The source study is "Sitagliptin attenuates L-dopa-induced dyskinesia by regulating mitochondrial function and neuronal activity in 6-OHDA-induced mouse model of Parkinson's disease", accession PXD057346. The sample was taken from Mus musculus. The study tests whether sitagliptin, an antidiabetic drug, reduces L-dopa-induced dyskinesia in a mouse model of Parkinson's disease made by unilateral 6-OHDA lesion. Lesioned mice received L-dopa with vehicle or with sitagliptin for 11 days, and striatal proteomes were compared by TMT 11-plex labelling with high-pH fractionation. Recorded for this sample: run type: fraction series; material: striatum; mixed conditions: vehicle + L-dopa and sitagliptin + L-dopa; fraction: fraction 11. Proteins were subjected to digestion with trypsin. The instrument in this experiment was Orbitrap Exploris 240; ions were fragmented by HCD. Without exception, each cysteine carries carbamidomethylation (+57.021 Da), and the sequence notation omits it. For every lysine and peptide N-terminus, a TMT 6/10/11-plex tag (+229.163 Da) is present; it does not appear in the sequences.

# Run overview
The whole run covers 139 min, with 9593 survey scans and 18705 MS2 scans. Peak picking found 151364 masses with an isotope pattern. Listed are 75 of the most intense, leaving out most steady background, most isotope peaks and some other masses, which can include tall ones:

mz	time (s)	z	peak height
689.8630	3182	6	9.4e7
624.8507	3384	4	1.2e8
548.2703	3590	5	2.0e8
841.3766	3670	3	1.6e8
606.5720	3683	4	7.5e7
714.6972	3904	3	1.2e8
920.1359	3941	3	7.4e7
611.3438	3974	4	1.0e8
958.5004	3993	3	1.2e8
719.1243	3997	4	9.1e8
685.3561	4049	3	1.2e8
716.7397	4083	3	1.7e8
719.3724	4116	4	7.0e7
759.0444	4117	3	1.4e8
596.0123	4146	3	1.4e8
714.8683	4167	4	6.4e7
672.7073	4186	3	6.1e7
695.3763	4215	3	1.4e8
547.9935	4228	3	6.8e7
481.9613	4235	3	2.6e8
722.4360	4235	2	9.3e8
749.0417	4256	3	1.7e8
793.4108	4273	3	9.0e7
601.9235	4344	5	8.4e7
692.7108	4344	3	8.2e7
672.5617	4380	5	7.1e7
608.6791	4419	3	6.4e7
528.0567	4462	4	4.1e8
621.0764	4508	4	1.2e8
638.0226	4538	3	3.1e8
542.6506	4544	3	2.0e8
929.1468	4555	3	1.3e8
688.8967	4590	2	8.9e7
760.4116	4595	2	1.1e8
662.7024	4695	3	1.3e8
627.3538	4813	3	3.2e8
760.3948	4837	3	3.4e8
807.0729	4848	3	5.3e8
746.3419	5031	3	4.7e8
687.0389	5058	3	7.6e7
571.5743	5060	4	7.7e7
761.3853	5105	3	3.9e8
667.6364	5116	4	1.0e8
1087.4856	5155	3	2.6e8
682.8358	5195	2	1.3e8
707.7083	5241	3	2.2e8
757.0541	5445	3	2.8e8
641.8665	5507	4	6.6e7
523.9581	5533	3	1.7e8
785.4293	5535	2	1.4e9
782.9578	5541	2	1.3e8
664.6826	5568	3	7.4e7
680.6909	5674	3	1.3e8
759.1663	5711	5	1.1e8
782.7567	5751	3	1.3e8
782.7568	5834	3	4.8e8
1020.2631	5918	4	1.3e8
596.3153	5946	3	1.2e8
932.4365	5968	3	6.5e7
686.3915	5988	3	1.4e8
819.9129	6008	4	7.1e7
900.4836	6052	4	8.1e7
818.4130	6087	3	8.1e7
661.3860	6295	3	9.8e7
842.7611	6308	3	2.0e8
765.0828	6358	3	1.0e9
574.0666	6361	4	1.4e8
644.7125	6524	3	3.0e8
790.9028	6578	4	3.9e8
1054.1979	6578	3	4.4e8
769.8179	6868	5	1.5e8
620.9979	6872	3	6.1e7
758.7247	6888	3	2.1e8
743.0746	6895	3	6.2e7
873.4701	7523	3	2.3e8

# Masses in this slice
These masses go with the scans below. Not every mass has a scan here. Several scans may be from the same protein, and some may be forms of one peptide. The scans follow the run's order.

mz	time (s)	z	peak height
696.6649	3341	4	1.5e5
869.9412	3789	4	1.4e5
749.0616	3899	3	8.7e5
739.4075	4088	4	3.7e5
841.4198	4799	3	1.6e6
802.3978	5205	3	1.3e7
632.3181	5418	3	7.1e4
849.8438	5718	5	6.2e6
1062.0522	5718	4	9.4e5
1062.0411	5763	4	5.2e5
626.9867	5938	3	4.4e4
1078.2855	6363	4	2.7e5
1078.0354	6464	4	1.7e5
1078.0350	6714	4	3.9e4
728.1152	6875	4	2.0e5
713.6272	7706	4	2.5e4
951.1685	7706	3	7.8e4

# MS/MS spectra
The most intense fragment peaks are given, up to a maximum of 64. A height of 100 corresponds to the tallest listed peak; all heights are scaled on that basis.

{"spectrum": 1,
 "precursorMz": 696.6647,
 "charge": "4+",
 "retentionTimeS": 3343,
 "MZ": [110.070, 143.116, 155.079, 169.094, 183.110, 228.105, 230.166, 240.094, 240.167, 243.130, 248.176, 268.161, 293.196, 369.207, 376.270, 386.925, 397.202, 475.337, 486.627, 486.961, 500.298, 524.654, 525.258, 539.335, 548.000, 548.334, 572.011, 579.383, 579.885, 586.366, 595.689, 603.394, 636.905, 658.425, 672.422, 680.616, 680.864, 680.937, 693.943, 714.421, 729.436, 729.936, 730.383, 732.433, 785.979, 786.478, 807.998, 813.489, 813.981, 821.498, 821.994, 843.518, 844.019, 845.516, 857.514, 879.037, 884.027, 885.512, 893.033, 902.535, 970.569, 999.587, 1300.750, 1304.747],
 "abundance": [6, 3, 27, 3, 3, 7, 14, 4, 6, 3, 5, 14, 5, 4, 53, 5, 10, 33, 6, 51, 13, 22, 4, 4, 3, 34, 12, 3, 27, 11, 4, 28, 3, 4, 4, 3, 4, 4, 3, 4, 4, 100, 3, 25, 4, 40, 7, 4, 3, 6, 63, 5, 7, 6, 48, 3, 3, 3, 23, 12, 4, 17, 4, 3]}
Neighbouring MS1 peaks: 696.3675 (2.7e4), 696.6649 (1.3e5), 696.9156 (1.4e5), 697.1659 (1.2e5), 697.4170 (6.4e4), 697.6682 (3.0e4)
Assigned peaks: 376.270 is y1 +K, 475.337 is y2 +V, 603.394 is y3 +Q, 732.433 is y4 +E, 845.516 is y5 +L, 902.535 is y6 +G, 999.587 is y7 +P, 500.298 is y7²⁺, 579.885 is b4²⁺, 386.925 is b4³⁺, 636.905 is b5²⁺ +N, 672.422 is b6²⁺ +A, 729.936 is b7²⁺ +D, 486.961 is b7³⁺, 786.478 is b8²⁺ +L, 524.654 is b8³⁺, 821.994 is b9²⁺ +A, 548.334 is b9³⁺, 857.514 is b10²⁺ +A, 572.011 is b10³⁺, 893.033 is b11²⁺ +A, 595.689 is b11³⁺, 586.366 is y3-NH3, 714.421 is y4-H2O, 885.512 is y6-NH3, 813.489 is b9-NH3²⁺, 884.027 is b11-H2O²⁺, 155.079 is int PG, 169.094 is int AP, 243.130 is int LE, 268.161 is int PGL, 397.202 is int PGLE, 525.258 is int PGLEQ, 230.166 is tag ion
Hits:
1. KKVDNADLAAAPGLEQVK: 0.99

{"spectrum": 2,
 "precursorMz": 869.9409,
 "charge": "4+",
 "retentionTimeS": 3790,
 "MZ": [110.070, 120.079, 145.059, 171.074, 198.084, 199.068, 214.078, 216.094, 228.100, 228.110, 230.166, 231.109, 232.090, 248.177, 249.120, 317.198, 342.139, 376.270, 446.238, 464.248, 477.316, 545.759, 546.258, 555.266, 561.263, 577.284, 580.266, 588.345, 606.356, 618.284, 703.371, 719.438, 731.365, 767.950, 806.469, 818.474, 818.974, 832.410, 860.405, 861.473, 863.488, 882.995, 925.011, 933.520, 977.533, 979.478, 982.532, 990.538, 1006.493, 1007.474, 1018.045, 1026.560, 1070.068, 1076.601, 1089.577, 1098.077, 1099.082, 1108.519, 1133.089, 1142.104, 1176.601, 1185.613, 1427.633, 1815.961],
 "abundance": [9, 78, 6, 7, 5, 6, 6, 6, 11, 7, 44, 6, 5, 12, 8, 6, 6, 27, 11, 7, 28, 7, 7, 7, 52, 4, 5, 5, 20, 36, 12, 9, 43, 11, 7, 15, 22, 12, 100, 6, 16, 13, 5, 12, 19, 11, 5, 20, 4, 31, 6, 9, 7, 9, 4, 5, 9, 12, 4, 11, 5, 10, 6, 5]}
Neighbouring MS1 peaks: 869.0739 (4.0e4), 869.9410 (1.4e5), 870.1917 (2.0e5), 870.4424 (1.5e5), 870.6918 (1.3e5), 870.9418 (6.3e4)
Assigned peaks: 376.270 is y1 +K, 477.316 is y2 +T, 606.356 is y3 +E, 719.438 is y4 +L, 806.469 is y5 +S, 863.488 is y6 +G, 977.533 is y7 +N, 1076.601 is y8 +V, 767.950 is y10²⁺ +TK, 818.474 is y11²⁺ +T, 882.995 is y12²⁺ +E, 933.520 is y13²⁺ +T, 990.538 is y14²⁺ +N, 1098.077 is y17²⁺ +GSA, 317.198 is b1 +S, 446.238 is b2 +E, 561.263 is b3 +N[+0.9840], 618.284 is b4 +G, 731.365 is b5 +L, 860.405 is b6 +E, 1007.474 is b7 +F, 1108.519 is b8 +T, 588.345 is y3-H2O, 925.011 is y13-NH3²⁺, 1089.577 is y17-NH3²⁺, 1133.089 is y18-NH3²⁺, 1176.601 is y19-NH3²⁺, 703.371 is a5, 832.410 is a6, 979.478 is a7, 145.059 is int SG, 198.084 is int NT-H2O, 214.078 is int SSG-H2O, 216.094 is int NT, 231.109 is int FT-H2O, 232.090 is int SSG, 249.120 is int FT, 120.079 is Imm-F, 230.166 is tag ion, 818.974 is y11²⁺+i
Hits:
1. SEN[+0.9840]GLEFTSSGSANTETTKVNGSLETK: 0.99

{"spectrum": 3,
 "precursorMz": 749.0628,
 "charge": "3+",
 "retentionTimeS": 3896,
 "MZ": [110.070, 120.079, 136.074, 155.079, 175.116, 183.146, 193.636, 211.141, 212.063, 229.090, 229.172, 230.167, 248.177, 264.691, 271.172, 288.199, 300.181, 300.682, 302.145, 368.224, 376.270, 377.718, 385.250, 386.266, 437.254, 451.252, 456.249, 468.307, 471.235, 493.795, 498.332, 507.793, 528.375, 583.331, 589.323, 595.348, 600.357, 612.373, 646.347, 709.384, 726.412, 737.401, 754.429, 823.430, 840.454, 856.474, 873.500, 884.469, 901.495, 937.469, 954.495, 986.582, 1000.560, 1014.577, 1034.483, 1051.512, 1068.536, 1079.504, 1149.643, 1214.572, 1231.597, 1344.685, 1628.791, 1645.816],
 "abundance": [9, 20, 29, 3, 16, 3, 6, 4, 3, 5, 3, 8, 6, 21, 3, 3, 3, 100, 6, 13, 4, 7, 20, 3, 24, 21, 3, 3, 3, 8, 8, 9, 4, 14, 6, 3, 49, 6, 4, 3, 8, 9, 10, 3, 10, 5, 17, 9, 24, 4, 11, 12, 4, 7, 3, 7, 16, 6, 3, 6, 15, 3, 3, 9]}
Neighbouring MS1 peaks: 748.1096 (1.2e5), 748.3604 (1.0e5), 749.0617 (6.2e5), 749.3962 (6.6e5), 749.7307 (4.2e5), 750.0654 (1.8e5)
Assigned peaks: 175.116 is y1 +R, 288.199 is y2 +L, 385.250 is y3 +P, 498.332 is y4 +L, 612.373 is y5 +N, 726.412 is y6 +N, 840.454 is y7 +N, 954.495 is y8 +N, 1068.536 is y9 +N, 1231.597 is y10 +Y, 1344.685 is y11 +I, 1645.816 is y14 +PGF, 386.266 is b1 +R, 193.636 is b1²⁺, 600.357 is b3 +VD, 300.682 is b3²⁺, 754.429 is b5 +PG, 377.718 is b5²⁺, 901.495 is b6 +F, 451.252 is b6²⁺, 1014.577 is b7 +I, 507.793 is b7²⁺, 589.323 is b8²⁺ +Y, 646.347 is b9²⁺ +N, 271.172 is y2-NH3, 368.224 is y3-NH3, 595.348 is y5-NH3, 709.384 is y6-NH3, 823.430 is y7-NH3, 937.469 is y8-NH3, 1051.512 is y9-NH3, 1214.572 is y10-NH3, 1628.791 is y14-NH3, 468.307 is b2-NH3, 583.331 is b3-NH3, 737.401 is b5-NH3, 884.469 is b6-NH3, 873.500 is a6, 986.582 is a7, 155.079 is int PG, 183.146 is int LP-CO, 211.141 is int LP, 229.090 is int NN, 302.145 is int PGF, 120.079 is Imm-F, 136.074 is Imm-Y, 230.167 is tag ion
Hits:
1. RVDPGFIYNNNNNLPLR: 0.99

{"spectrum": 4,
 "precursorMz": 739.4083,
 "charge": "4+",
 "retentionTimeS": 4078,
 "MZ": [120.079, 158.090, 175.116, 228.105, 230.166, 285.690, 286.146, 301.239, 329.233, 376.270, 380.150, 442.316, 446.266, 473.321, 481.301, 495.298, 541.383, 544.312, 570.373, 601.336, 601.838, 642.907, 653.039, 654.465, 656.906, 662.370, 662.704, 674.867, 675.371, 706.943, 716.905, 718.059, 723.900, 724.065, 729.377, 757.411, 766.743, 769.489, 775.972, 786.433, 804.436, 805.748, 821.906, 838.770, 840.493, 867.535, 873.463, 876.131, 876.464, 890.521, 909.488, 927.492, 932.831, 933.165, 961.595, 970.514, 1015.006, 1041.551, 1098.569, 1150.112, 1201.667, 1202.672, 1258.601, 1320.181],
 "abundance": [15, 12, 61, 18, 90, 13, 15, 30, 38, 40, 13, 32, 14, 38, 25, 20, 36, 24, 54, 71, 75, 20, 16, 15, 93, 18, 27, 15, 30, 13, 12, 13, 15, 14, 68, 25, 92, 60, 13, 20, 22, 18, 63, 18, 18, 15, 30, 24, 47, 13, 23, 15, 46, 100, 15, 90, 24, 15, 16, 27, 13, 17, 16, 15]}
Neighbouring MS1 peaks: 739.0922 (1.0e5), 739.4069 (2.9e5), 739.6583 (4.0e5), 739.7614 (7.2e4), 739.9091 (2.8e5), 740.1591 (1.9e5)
Assigned peaks: 175.116 is y1 +R, 544.312 is y4 +LQQ, 786.433 is y6 +EL, 873.463 is y7 +S, 970.514 is y8 +P, 1041.551 is y9 +A, 1098.569 is y10 +G, 1258.601 is y11 +C, 821.906 is y14²⁺ +VRE, 729.377 is y17³⁺ +KGE, 876.131 is y21³⁺, 329.233 is b1 +V, 442.316 is b2 +I, 541.383 is b3 +V, 654.465 is b4 +L, 769.489 is b5 +D, 656.906 is b8²⁺ +KGE, 662.370 is b14³⁺, 766.743 is b17³⁺ +PSE, 804.436 is b18³⁺ +L, 158.090 is y1-NH3, 286.146 is y2-NH3, 775.972 is b10-NH3²⁺, 840.493 is b11-NH3²⁺, 301.239 is a1, 230.166 is tag ion, 662.704 is b14³⁺+i, 876.464 is y21³⁺+i
Hits:
1. VIVLDKGEVRECGAPSELLQQR: 0.99

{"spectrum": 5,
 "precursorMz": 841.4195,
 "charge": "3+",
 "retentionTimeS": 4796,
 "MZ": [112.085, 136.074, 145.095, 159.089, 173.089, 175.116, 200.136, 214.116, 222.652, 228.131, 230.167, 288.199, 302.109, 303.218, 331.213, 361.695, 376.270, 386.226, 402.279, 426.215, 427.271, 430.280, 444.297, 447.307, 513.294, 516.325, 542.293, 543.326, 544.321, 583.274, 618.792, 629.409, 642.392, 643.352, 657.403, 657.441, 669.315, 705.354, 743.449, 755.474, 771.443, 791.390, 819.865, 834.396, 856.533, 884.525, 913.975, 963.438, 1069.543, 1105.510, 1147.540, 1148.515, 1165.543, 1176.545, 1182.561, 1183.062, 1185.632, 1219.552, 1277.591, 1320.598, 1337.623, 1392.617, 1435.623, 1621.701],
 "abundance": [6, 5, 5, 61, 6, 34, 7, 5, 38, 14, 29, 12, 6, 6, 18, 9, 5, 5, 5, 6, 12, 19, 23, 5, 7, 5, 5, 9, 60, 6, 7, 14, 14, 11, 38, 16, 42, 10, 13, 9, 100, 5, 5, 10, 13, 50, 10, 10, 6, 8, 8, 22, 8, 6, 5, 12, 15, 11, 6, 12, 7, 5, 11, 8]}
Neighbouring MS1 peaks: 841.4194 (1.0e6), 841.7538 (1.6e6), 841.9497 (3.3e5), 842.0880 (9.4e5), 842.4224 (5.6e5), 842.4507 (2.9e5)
Assigned peaks: 175.116 is y1 +R, 288.199 is y2 +L, 444.297 is y3 +R, 222.652 is y3²⁺, 361.695 is y5²⁺ +YD, 426.215 is y6²⁺ +E, 1165.543 is y9 +GQE, 583.274 is y9²⁺, 618.792 is y10²⁺ +A, 1337.623 is y11 +T, 669.315 is y11²⁺, 819.865 is y13²⁺ +WD, 331.213 is b1 +T, 430.280 is b2 +V, 544.321 is b3 +N, 657.403 is b4 +L, 771.443 is b5 +N, 884.525 is b6 +L, 1185.632 is b8 +WD, 427.271 is y3-NH3, 542.293 is y4-NH3, 705.354 is y5-NH3, 834.396 is y6-NH3, 963.438 is y7-NH3, 1147.540 is y9-H2O, 1148.515 is y9-NH3, 1219.552 is y10-NH3, 1320.598 is y11-NH3, 1435.623 is y12-NH3, 1621.701 is y13-NH3, 303.218 is a1, 516.325 is a3, 629.409 is a4, 743.449 is a5, 856.533 is a6, 145.095 is int TA-CO, 173.089 is int TA, 200.136 is int NL-CO, 214.116 is int VN, 228.131 is int NL, 302.109 is int WD, 112.085 is Imm-R-NH3, 136.074 is Imm-Y, 159.089 is Imm-W, 230.167 is tag ion
Hits:
1. TVNLNLWDTAGQEEYDRLR: 0.99

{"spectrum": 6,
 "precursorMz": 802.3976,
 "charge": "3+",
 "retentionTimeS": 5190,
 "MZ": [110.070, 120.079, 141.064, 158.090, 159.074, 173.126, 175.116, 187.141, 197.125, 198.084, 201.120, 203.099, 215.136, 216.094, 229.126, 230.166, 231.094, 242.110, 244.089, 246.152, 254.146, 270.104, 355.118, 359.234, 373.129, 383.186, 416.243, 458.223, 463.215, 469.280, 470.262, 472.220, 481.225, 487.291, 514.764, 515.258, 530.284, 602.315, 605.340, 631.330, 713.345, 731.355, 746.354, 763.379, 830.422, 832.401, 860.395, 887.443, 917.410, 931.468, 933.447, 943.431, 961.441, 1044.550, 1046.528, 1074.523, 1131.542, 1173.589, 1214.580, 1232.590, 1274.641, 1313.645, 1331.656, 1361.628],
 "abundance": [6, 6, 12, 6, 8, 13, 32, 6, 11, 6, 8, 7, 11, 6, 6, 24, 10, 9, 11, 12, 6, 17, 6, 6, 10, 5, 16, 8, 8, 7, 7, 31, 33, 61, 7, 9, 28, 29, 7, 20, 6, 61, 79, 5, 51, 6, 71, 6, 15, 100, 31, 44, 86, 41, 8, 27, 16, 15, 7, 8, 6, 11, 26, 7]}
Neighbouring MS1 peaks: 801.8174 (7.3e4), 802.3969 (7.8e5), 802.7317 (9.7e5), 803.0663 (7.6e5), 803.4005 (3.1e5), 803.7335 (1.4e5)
Assigned peaks: 175.116 is y1 +R, 246.152 is y2 +A, 359.234 is y3 +L, 487.291 is y4 +Q, 602.315 is y5 +D, 731.355 is y6 +E, 830.422 is y7 +V, 931.468 is y8 +T, 1044.550 is y9 +I, 1173.589 is y10 +E, 1274.641 is y11 +T, 1331.656 is y12 +G, 416.243 is b1 +W, 530.284 is b2 +N, 631.330 is b3 +T, 746.354 is b4 +D, 860.395 is b5 +N, 961.441 is b6 +T, 1074.523 is b7 +L, 1131.542 is b8 +G, 1232.590 is b9 +T, 1361.628 is b10 +E, 158.090 is y1-NH3, 229.126 is y2-NH3, 469.280 is y4-H2O, 470.262 is y4-NH3, 713.345 is y6-H2O, 1313.645 is y12-H2O, 943.431 is b6-H2O, 1214.580 is b9-H2O, 832.401 is a5, 933.447 is a6, 1046.528 is a7, 141.064 is int GT-H2O, 159.074 is int GT, 173.126 is int TV-CO, 187.141 is int TL-CO, 197.125 is int TL-H2O, 198.084 is int NT-H2O, 201.120 is int TV, 203.099 is int TE-CO, 215.136 is int TL, 216.094 is int NT, 231.094 is int TE, 244.089 is int DQ, 355.118 is int EDQ-H2O, 373.129 is int EDQ, 230.166 is tag ion
Hits:
1. WNTDNTLGTEITVEDQLAR: 0.99

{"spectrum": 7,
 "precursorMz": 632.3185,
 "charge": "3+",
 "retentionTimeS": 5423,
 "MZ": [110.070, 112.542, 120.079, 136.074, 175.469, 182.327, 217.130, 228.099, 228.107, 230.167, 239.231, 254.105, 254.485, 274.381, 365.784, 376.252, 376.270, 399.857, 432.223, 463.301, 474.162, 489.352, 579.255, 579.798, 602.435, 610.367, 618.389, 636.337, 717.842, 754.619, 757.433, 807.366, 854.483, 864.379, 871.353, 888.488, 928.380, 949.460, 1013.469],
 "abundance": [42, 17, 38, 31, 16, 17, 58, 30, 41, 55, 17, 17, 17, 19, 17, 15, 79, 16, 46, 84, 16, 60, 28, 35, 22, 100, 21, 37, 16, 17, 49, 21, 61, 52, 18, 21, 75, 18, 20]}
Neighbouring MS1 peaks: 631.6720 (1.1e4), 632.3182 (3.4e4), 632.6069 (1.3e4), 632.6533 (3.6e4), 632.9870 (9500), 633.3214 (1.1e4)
Assigned peaks: 376.270 is y1 +K, 463.301 is y2 +S, 610.367 is y3 +F, 757.433 is y4 +F, 854.483 is y5 +P, 432.223 is b2 +SD, 579.255 is b3 +M[+15.9949], 871.353 is b5 +YE, 928.380 is b6 +G, 807.366 is b5-CH4SO, 864.379 is b6-CH4SO, 120.079 is Imm-F, 136.074 is Imm-Y, 230.167 is tag ion
Hits:
1. SDM[+15.9949]YEGLPFFSK: 0.99

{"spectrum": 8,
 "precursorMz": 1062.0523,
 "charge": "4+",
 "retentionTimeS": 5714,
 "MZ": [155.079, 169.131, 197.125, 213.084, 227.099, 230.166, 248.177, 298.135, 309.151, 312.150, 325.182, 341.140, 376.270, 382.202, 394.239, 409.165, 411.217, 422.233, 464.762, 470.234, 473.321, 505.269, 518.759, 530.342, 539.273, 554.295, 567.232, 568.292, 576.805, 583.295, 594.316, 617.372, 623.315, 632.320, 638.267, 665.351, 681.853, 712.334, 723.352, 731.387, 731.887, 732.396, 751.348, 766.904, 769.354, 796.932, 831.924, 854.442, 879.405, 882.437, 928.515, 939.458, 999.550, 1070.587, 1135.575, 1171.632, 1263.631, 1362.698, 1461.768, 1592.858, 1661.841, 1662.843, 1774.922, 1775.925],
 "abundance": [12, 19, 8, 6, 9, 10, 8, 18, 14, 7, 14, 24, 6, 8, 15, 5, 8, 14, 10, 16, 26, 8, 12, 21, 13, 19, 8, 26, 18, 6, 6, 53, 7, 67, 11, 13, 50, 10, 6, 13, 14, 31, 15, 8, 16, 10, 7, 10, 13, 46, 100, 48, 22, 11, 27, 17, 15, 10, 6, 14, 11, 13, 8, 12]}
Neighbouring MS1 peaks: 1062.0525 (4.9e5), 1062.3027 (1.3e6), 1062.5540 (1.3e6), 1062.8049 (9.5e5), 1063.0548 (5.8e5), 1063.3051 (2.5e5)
Assigned peaks: 376.270 is y1 +K, 473.321 is y2 +P, 530.342 is y3 +G, 617.372 is y4 +S, 732.396 is y5 +D, 928.515 is y7 +PV, 464.762 is y7²⁺, 999.550 is y8 +A, 1070.587 is y9 +A, 1171.632 is y10 +T, 1592.858 is y15, 796.932 is y15²⁺, 583.295 is b3 +HSE, 712.334 is b4 +E, 769.354 is b5 +G, 882.437 is b6 +L, 939.458 is b7 +G, 470.234 is b7²⁺, 518.759 is b8²⁺ +P, 1135.575 is b9 +V, 568.292 is b9²⁺, 1263.631 is b10 +Q, 632.320 is b10²⁺, 1362.698 is b11 +V, 681.853 is b11²⁺, 1461.768 is b12 +V, 731.387 is b12²⁺, 766.904 is b13²⁺ +A, 1661.841 is b14 +E, 1774.922 is b15 +I, 751.348 is b5-H2O, 623.315 is b10-H2O²⁺, 854.442 is a6, 155.079 is int GP, 169.131 is int PV-CO, 197.125 is int PV, 213.084 is int PD, 227.099 is int PE, 298.135 is int PEA, 309.151 is int PGPG, 312.150 is int PVD, 325.182 is int PVQ, 341.140 is int PDQ, 382.202 is int GPVQ, 411.217 is int AEIP, 422.233 is int PGPGI, 539.273 is int PEALQ, 567.232 is int PDQPE, 638.267 is int PDQPEA, 230.166 is tag ion, 731.887 is b12²⁺+i, 1662.843 is b14+i, 1775.925 is b15+i
Hits:
1. HSEEGLGPVQVVAEIPDQPEALQPGPGITAAPVDSGPK: 0.99

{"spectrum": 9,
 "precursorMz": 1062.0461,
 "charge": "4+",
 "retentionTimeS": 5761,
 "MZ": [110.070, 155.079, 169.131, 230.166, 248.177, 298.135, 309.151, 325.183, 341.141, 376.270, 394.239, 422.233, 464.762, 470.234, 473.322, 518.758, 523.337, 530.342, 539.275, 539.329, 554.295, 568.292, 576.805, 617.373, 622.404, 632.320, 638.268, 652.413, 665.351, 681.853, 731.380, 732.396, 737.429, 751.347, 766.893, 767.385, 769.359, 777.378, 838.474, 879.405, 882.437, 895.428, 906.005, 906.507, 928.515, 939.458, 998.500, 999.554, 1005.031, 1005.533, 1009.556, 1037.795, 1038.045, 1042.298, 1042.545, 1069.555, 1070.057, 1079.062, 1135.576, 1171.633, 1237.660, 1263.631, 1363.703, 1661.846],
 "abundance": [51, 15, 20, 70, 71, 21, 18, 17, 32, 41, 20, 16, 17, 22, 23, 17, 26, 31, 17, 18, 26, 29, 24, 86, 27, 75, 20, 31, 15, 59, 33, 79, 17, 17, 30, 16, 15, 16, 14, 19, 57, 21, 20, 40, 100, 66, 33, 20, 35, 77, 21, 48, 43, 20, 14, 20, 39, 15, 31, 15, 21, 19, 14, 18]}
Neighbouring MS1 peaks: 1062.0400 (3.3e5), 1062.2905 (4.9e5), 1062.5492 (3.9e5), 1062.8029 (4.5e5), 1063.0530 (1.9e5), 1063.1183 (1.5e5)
The same precursor as scan 8. The peaks in common include scan 8's y2, y3, y4, y5, y7, y7²⁺, y8 and y10.
Assigned peaks: 376.270 is y1 +K, 473.322 is y2 +P, 530.342 is y3 +G, 617.373 is y4 +S, 732.396 is y5 +D, 928.515 is y7 +PV, 464.762 is y7²⁺, 999.554 is y8 +A, 1171.633 is y10 +TA, 769.359 is b5, 882.437 is b6 +L, 939.458 is b7 +G, 470.234 is b7²⁺, 518.758 is b8²⁺ +P, 1135.576 is b9 +V, 568.292 is b9²⁺, 1263.631 is b10 +Q, 632.320 is b10²⁺, 681.853 is b11²⁺ +V, 731.380 is b12²⁺ +V, 1661.846 is b14 +AE, 751.347 is b5-H2O, 155.079 is int GP, 298.135 is int PEA, 309.151 is int PGPG, 325.183 is int PVQ, 341.141 is int PDQ, 422.233 is int PGPGI, 539.275 is int PEALQ, 638.268 is int PDQPEA, 110.070 is Imm-H, 230.166 is tag ion
Hits:
1. HSEEGLGPVQVVAEIPDQPEALQPGPGITAAPVDSGPK: 0.90

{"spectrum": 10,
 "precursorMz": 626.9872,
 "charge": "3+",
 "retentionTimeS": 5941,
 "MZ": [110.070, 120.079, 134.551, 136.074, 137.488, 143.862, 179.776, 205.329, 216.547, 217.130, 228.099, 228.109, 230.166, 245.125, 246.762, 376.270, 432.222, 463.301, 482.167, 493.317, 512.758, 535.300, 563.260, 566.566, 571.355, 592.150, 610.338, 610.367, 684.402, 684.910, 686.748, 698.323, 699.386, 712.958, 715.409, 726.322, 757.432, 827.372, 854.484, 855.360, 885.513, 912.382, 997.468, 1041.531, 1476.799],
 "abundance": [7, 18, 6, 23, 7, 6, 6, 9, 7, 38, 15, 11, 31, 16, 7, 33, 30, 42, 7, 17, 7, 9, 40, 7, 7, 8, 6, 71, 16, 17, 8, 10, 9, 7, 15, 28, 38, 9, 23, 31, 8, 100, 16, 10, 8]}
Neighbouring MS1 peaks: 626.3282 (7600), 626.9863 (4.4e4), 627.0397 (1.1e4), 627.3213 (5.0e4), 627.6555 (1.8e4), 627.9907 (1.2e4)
Against scan 7, the neutral mass is about 15.99 Da lighter. Shared peaks include that scan's b2, y1, y2, y3, y4 and y5. Moved by the same mass: that scan's b3 to 563.260, b5 to 855.360, b6 to 912.382.
Assigned peaks: 376.270 is y1 +K, 463.301 is y2 +S, 610.367 is y3 +F, 757.432 is y4 +F, 854.484 is y5 +P, 432.222 is b2 +SD, 563.260 is b3 +M, 726.322 is b4 +Y, 855.360 is b5 +E, 912.382 is b6 +G, 698.323 is a4, 827.372 is a5, 217.130 is int PF-CO, 245.125 is int PF, 120.079 is Imm-F, 136.074 is Imm-Y, 230.166 is tag ion
Hits:
1. SDMYEGLPFFSK: 0.99

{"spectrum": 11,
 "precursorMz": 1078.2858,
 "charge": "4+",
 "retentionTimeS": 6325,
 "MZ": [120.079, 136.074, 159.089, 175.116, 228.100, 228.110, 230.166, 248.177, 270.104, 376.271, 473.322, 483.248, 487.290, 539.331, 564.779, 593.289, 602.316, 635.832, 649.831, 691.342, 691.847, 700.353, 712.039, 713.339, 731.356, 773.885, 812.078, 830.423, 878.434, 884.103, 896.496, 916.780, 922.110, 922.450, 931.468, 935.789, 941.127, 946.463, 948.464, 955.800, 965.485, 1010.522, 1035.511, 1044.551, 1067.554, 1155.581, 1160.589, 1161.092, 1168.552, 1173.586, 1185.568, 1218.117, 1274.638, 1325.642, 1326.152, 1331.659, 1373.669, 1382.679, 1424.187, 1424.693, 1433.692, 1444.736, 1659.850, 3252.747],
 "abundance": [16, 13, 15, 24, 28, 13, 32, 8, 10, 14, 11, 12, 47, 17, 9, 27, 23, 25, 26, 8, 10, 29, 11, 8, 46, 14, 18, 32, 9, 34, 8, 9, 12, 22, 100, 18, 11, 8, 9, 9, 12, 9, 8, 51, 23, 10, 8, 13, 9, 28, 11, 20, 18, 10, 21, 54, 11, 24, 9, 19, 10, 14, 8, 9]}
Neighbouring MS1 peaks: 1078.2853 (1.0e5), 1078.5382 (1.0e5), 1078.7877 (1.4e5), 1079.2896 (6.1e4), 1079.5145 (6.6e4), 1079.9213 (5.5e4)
Relative to scan 6, this peptide measures about 1904.94 Da heavier. Recurring here: that scan's y5, y6, y7, y8, y9, y10, y11 and y12.
Assigned peaks: 175.116 is y1 +R, 487.290 is y4 +QLA, 602.316 is y5 +D, 731.356 is y6 +E, 830.423 is y7 +V, 931.468 is y8 +T, 1044.551 is y9 +I, 1173.586 is y10 +E, 1274.638 is y11 +T, 1331.659 is y12 +G, 1444.736 is y13 +L, 1382.679 is y22²⁺, 922.110 is y22³⁺, 965.485 is b5, 483.248 is b5²⁺, 564.779 is b6²⁺ +Y, 1185.568 is b7 +G, 593.289 is b7²⁺, 649.831 is b8²⁺ +L, 700.353 is b9²⁺ +T, 773.885 is b10²⁺ +F, 1067.554 is b13²⁺ +TEK, 712.039 is b13³⁺, 1160.589 is b14²⁺ +W, 1218.117 is b15²⁺ +N[+0.9840], 1326.152 is b17²⁺ +TD, 922.450 is b18³⁺ +N, 1433.692 is b19²⁺ +T, 713.339 is y6-H2O, 1155.581 is y10-H2O, 1373.669 is y22-H2O²⁺, 948.464 is b5-NH3, 1168.552 is b7-NH3, 691.342 is b9-H2O²⁺, 120.079 is Imm-F, 136.074 is Imm-Y, 159.089 is Imm-W, 230.166 is tag ion, 691.847 is b9-H2O²⁺+i, 1161.092 is b14²⁺+i
Hits:
1. YRWTEYGLTFTEKWN[+0.9840]TDNTLGTEITVEDQLAR: 0.55
2. YRWTEYGLTFTEKWNTDNTLGTEITVEDQLAR selected as M+1: 0.40

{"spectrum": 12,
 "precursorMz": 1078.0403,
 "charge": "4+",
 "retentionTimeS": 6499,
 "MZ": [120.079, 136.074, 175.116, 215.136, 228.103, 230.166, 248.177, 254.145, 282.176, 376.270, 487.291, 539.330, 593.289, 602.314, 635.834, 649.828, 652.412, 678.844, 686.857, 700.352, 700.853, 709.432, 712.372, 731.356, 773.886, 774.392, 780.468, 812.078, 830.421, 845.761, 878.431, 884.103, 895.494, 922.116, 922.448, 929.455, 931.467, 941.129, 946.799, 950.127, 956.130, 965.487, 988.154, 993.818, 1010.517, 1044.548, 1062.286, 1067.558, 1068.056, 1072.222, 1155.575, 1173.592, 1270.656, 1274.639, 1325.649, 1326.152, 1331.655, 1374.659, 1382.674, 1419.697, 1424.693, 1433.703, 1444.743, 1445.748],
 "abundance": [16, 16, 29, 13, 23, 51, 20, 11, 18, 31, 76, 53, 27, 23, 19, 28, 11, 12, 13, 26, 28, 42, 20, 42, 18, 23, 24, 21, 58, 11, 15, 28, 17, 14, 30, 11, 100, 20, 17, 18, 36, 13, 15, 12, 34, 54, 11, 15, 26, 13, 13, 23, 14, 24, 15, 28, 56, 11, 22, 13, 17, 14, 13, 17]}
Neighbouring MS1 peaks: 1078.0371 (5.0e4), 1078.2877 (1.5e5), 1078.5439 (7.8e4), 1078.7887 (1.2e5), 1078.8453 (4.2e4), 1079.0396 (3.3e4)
Compared with scan 6, this peptide measures about 1903.96 Da heavier. Shared peaks include that scan's y5, y6, y7, y8, y9, y10, y11 and y12.
Assigned peaks: 175.116 is y1 +R, 487.291 is y4 +QLA, 602.314 is y5 +D, 731.356 is y6 +E, 830.421 is y7 +V, 931.467 is y8 +T, 1044.548 is y9 +I, 1173.592 is y10 +E, 1274.639 is y11 +T, 1331.655 is y12 +G, 1444.743 is y13 +L, 965.487 is b5, 593.289 is b7²⁺ +YG, 649.828 is b8²⁺ +L, 700.352 is b9²⁺ +T, 773.886 is b10²⁺ +F, 1067.558 is b13²⁺ +TEK, 812.078 is b15³⁺ +WN, 845.761 is b16³⁺ +T, 1325.649 is b17²⁺ +D, 884.103 is b17³⁺, 1382.674 is b18²⁺ +N, 922.116 is b18³⁺, 1155.575 is y10-H2O, 929.455 is y17-H2O²⁺, 215.136 is int LT, 120.079 is Imm-F, 136.074 is Imm-Y, 230.166 is tag ion, 700.853 is b9²⁺+i, 774.392 is b10²⁺+i, 922.448 is b18³⁺+i, 1068.056 is b13²⁺+i, 1326.152 is b17²⁺+i, 1445.748 is y13+i
Hits:
1. YRWTEYGLTFTEKWNTDNTLGTEITVEDQLAR: 0.99

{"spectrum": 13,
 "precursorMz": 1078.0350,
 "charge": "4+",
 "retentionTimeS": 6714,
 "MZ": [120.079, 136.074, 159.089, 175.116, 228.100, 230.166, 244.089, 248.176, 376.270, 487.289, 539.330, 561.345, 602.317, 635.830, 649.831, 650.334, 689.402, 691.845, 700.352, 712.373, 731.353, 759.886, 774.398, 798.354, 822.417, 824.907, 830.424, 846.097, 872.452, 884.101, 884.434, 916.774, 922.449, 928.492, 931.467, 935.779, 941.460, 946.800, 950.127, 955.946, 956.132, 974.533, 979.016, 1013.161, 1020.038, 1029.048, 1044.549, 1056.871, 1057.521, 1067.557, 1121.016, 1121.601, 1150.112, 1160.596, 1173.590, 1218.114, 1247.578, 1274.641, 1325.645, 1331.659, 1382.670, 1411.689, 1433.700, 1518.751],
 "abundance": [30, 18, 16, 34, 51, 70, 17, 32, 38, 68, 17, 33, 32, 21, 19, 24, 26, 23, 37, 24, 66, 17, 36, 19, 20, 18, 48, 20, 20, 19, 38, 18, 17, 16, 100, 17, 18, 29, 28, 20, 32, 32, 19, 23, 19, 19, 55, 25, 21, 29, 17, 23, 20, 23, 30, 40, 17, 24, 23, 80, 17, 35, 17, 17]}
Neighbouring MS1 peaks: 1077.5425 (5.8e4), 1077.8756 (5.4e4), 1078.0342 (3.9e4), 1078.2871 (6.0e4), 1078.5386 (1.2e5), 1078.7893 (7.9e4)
The same precursor as scan 12, but 4 min later. Shared peaks include scan 12's y5, y6, y7, y8, y9, y10, y11 and y12.
Assigned peaks: 175.116 is y1 +R, 487.289 is y4 +QLA, 602.317 is y5 +D, 731.353 is y6 +E, 830.424 is y7 +V, 931.467 is y8 +T, 1044.549 is y9 +I, 1173.590 is y10 +E, 1274.641 is y11 +T, 1331.659 is y12 +G, 649.831 is b8²⁺, 700.352 is b9²⁺ +T, 1067.557 is b13²⁺, 1160.596 is b14²⁺ +W, 1325.645 is b17²⁺ +NTD, 884.101 is b17³⁺, 1382.670 is b18²⁺ +N, 691.845 is b9-NH3²⁺, 120.079 is Imm-F, 136.074 is Imm-Y, 159.089 is Imm-W, 230.166 is tag ion, 650.334 is b8²⁺+i, 884.434 is b17³⁺+i
Hits:
1. YRWTEYGLTFTEKWNTDNTLGTEITVEDQLAR: 0.90

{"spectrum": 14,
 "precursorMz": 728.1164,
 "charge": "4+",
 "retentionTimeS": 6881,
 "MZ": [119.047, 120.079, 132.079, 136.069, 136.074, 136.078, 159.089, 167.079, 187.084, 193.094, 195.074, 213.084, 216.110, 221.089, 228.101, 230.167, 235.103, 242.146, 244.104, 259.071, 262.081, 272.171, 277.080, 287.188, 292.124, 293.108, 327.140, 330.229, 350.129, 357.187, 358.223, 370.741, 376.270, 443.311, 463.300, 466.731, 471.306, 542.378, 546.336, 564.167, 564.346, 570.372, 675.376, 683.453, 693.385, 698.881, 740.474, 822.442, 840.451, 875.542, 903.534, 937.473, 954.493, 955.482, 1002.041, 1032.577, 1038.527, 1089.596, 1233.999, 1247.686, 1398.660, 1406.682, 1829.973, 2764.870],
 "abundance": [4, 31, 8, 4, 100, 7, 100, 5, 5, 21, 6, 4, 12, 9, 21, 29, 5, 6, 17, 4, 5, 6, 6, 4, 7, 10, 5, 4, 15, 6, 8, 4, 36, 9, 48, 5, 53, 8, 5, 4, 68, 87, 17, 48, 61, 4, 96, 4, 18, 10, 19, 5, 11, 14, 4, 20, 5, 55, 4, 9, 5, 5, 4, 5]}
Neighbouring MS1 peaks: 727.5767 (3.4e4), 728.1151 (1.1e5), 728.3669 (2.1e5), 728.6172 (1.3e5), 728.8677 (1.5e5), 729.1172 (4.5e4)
Assigned peaks: 376.270 is y1 +K, 463.300 is y2 +S, 564.346 is y3 +T, 693.385 is y4 +E, 840.451 is y5 +F, 955.482 is y6 +N[+0.9840], 287.188 is b1 +G, 358.223 is b2 +A, 471.306 is b3 +L, 570.372 is b4 +V, 683.453 is b5 +L, 740.474 is b6 +G, 903.534 is b7 +Y, 1032.577 is b8 +E, 1089.596 is b9 +G, 546.336 is y3-H2O, 675.376 is y4-H2O, 822.442 is y5-H2O, 937.473 is y6-H2O, 330.229 is a2, 443.311 is a3, 542.378 is a4, 875.542 is a7, 193.094 is int GY-CO, 216.110 is int GW-CO, 221.089 is int GY, 242.146 is int LAG, 244.104 is int GW, 292.124 is int YQ, 293.108 is int YE, 350.129 is int GYE, 357.187 is int GWL, 120.079 is Imm-F, 136.074 is Imm-Y, 159.089 is Imm-W, 230.167 is tag ion
Hits:
1. GALVLGYEGWLAGYQM[+15.9949]N[+0.9840]FETSK: 0.55
2. GALVLGYEGWLAGYQM[+15.9949]NFETSK selected as M+1: 0.20
3. GALVLGYEGWLAGYQ[+0.9840]M[+15.9949]NFETSK: 0.15
4. anything else: 0.10

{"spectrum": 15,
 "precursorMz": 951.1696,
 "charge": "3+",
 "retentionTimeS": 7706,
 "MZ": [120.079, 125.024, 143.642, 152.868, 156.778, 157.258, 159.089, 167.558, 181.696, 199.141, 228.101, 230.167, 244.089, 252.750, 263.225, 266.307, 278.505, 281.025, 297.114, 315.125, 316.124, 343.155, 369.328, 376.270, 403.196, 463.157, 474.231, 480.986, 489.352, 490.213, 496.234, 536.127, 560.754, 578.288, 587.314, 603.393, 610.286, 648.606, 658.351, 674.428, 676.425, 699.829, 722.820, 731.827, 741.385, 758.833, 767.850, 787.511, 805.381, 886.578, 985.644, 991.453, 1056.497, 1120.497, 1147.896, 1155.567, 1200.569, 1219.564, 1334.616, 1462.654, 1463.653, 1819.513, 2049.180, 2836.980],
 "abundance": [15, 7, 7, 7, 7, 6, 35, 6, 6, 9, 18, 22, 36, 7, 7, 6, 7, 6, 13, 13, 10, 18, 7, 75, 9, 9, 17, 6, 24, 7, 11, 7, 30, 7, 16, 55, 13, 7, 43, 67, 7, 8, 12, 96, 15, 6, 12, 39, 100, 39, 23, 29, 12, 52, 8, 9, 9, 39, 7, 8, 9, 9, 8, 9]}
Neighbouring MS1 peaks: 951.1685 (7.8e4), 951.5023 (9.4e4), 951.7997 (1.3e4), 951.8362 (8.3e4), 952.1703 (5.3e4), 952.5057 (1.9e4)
Assigned peaks: 376.270 is y1 +K, 489.352 is y2 +I, 603.393 is y3 +N, 674.428 is y4 +A, 787.511 is y5 +L, 886.578 is y6 +V, 985.644 is y7 +V, 474.231 is b2 +ED, 587.314 is b3 +I, 658.351 is b4 +A, 805.381 is b5 +M[+15.9949], 991.453 is b6 +W, 1120.497 is b7 +E, 1219.564 is b8 +V, 1462.654 is b10 +NE, 741.385 is b5-CH4SO, 1056.497 is b7-CH4SO, 1155.567 is b8-CH4SO, 199.141 is int VV, 244.089 is int NE, 297.114 is int NEA-H2O, 315.125 is int NEA, 316.124 is int WE, 343.155 is int EVN, 463.157 is int M[+15.9949]WE, 120.079 is Imm-F, 159.089 is Imm-W, 230.167 is tag ion, 1463.653 is b10+i
Hits:
1. EDIAM[+15.9949]WEVNEAFSVVVLANIK: 0.99

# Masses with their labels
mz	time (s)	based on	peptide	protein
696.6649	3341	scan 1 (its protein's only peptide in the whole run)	KKVDNADLAAAPGLEQVK	Custos (rests on one peptide)
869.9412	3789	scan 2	SEN[+0.9840]GLEFTSSGSANTETTKVNGSLETK	Vdac1
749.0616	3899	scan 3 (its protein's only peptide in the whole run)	RVDPGFIYNNNNNLPLR	Tmem178b (rests on one peptide)
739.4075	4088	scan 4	VIVLDKGEVRECGAPSELLQQR	Abcc1
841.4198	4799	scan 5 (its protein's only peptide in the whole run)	TVNLNLWDTAGQEEYDRLR	Rhog (rests on one peptide)
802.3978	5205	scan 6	WNTDNTLGTEITVEDQLAR	Vdac1
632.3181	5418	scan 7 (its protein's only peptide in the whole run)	SDM[+15.9949]YEGLPFFSK	Pnpla8 (rests on one peptide)
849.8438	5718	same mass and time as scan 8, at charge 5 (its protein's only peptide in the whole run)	HSEEGLGPVQVVAEIPDQPEALQPGPGITAAPVDSGPK	Prrt2 (rests on one peptide)
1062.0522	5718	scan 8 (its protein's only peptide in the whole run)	HSEEGLGPVQVVAEIPDQPEALQPGPGITAAPVDSGPK	Prrt2 (rests on one peptide)
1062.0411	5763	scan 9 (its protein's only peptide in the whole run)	HSEEGLGPVQVVAEIPDQPEALQPGPGITAAPVDSGPK	Prrt2 (rests on one peptide)
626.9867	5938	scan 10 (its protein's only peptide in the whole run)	SDMYEGLPFFSK	Pnpla8 (rests on one peptide)
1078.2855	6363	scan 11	YRWTEYGLTFTEKWN[+0.9840]TDNTLGTEITVEDQLAR (uncertain)	Vdac1
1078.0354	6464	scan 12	YRWTEYGLTFTEKWNTDNTLGTEITVEDQLAR	Vdac1
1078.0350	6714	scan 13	YRWTEYGLTFTEKWNTDNTLGTEITVEDQLAR	Vdac1
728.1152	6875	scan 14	GALVLGYEGWLAGYQM[+15.9949]N[+0.9840]FETSK (uncertain)	Vdac1
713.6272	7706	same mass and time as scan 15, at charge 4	EDIAM[+15.9949]WEVNEAFSVVVLANIK	Acat1
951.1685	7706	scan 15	EDIAM[+15.9949]WEVNEAFSVVVLANIK	Acat1

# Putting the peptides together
- Scans 2, 6, 11, 12, 13 and 14: 4 peptides of Non-selective voltage-gated ion channel VDAC1 (Vdac1, Q60932). These scans cover residues 48-106 and 153-174 of its 296 residues.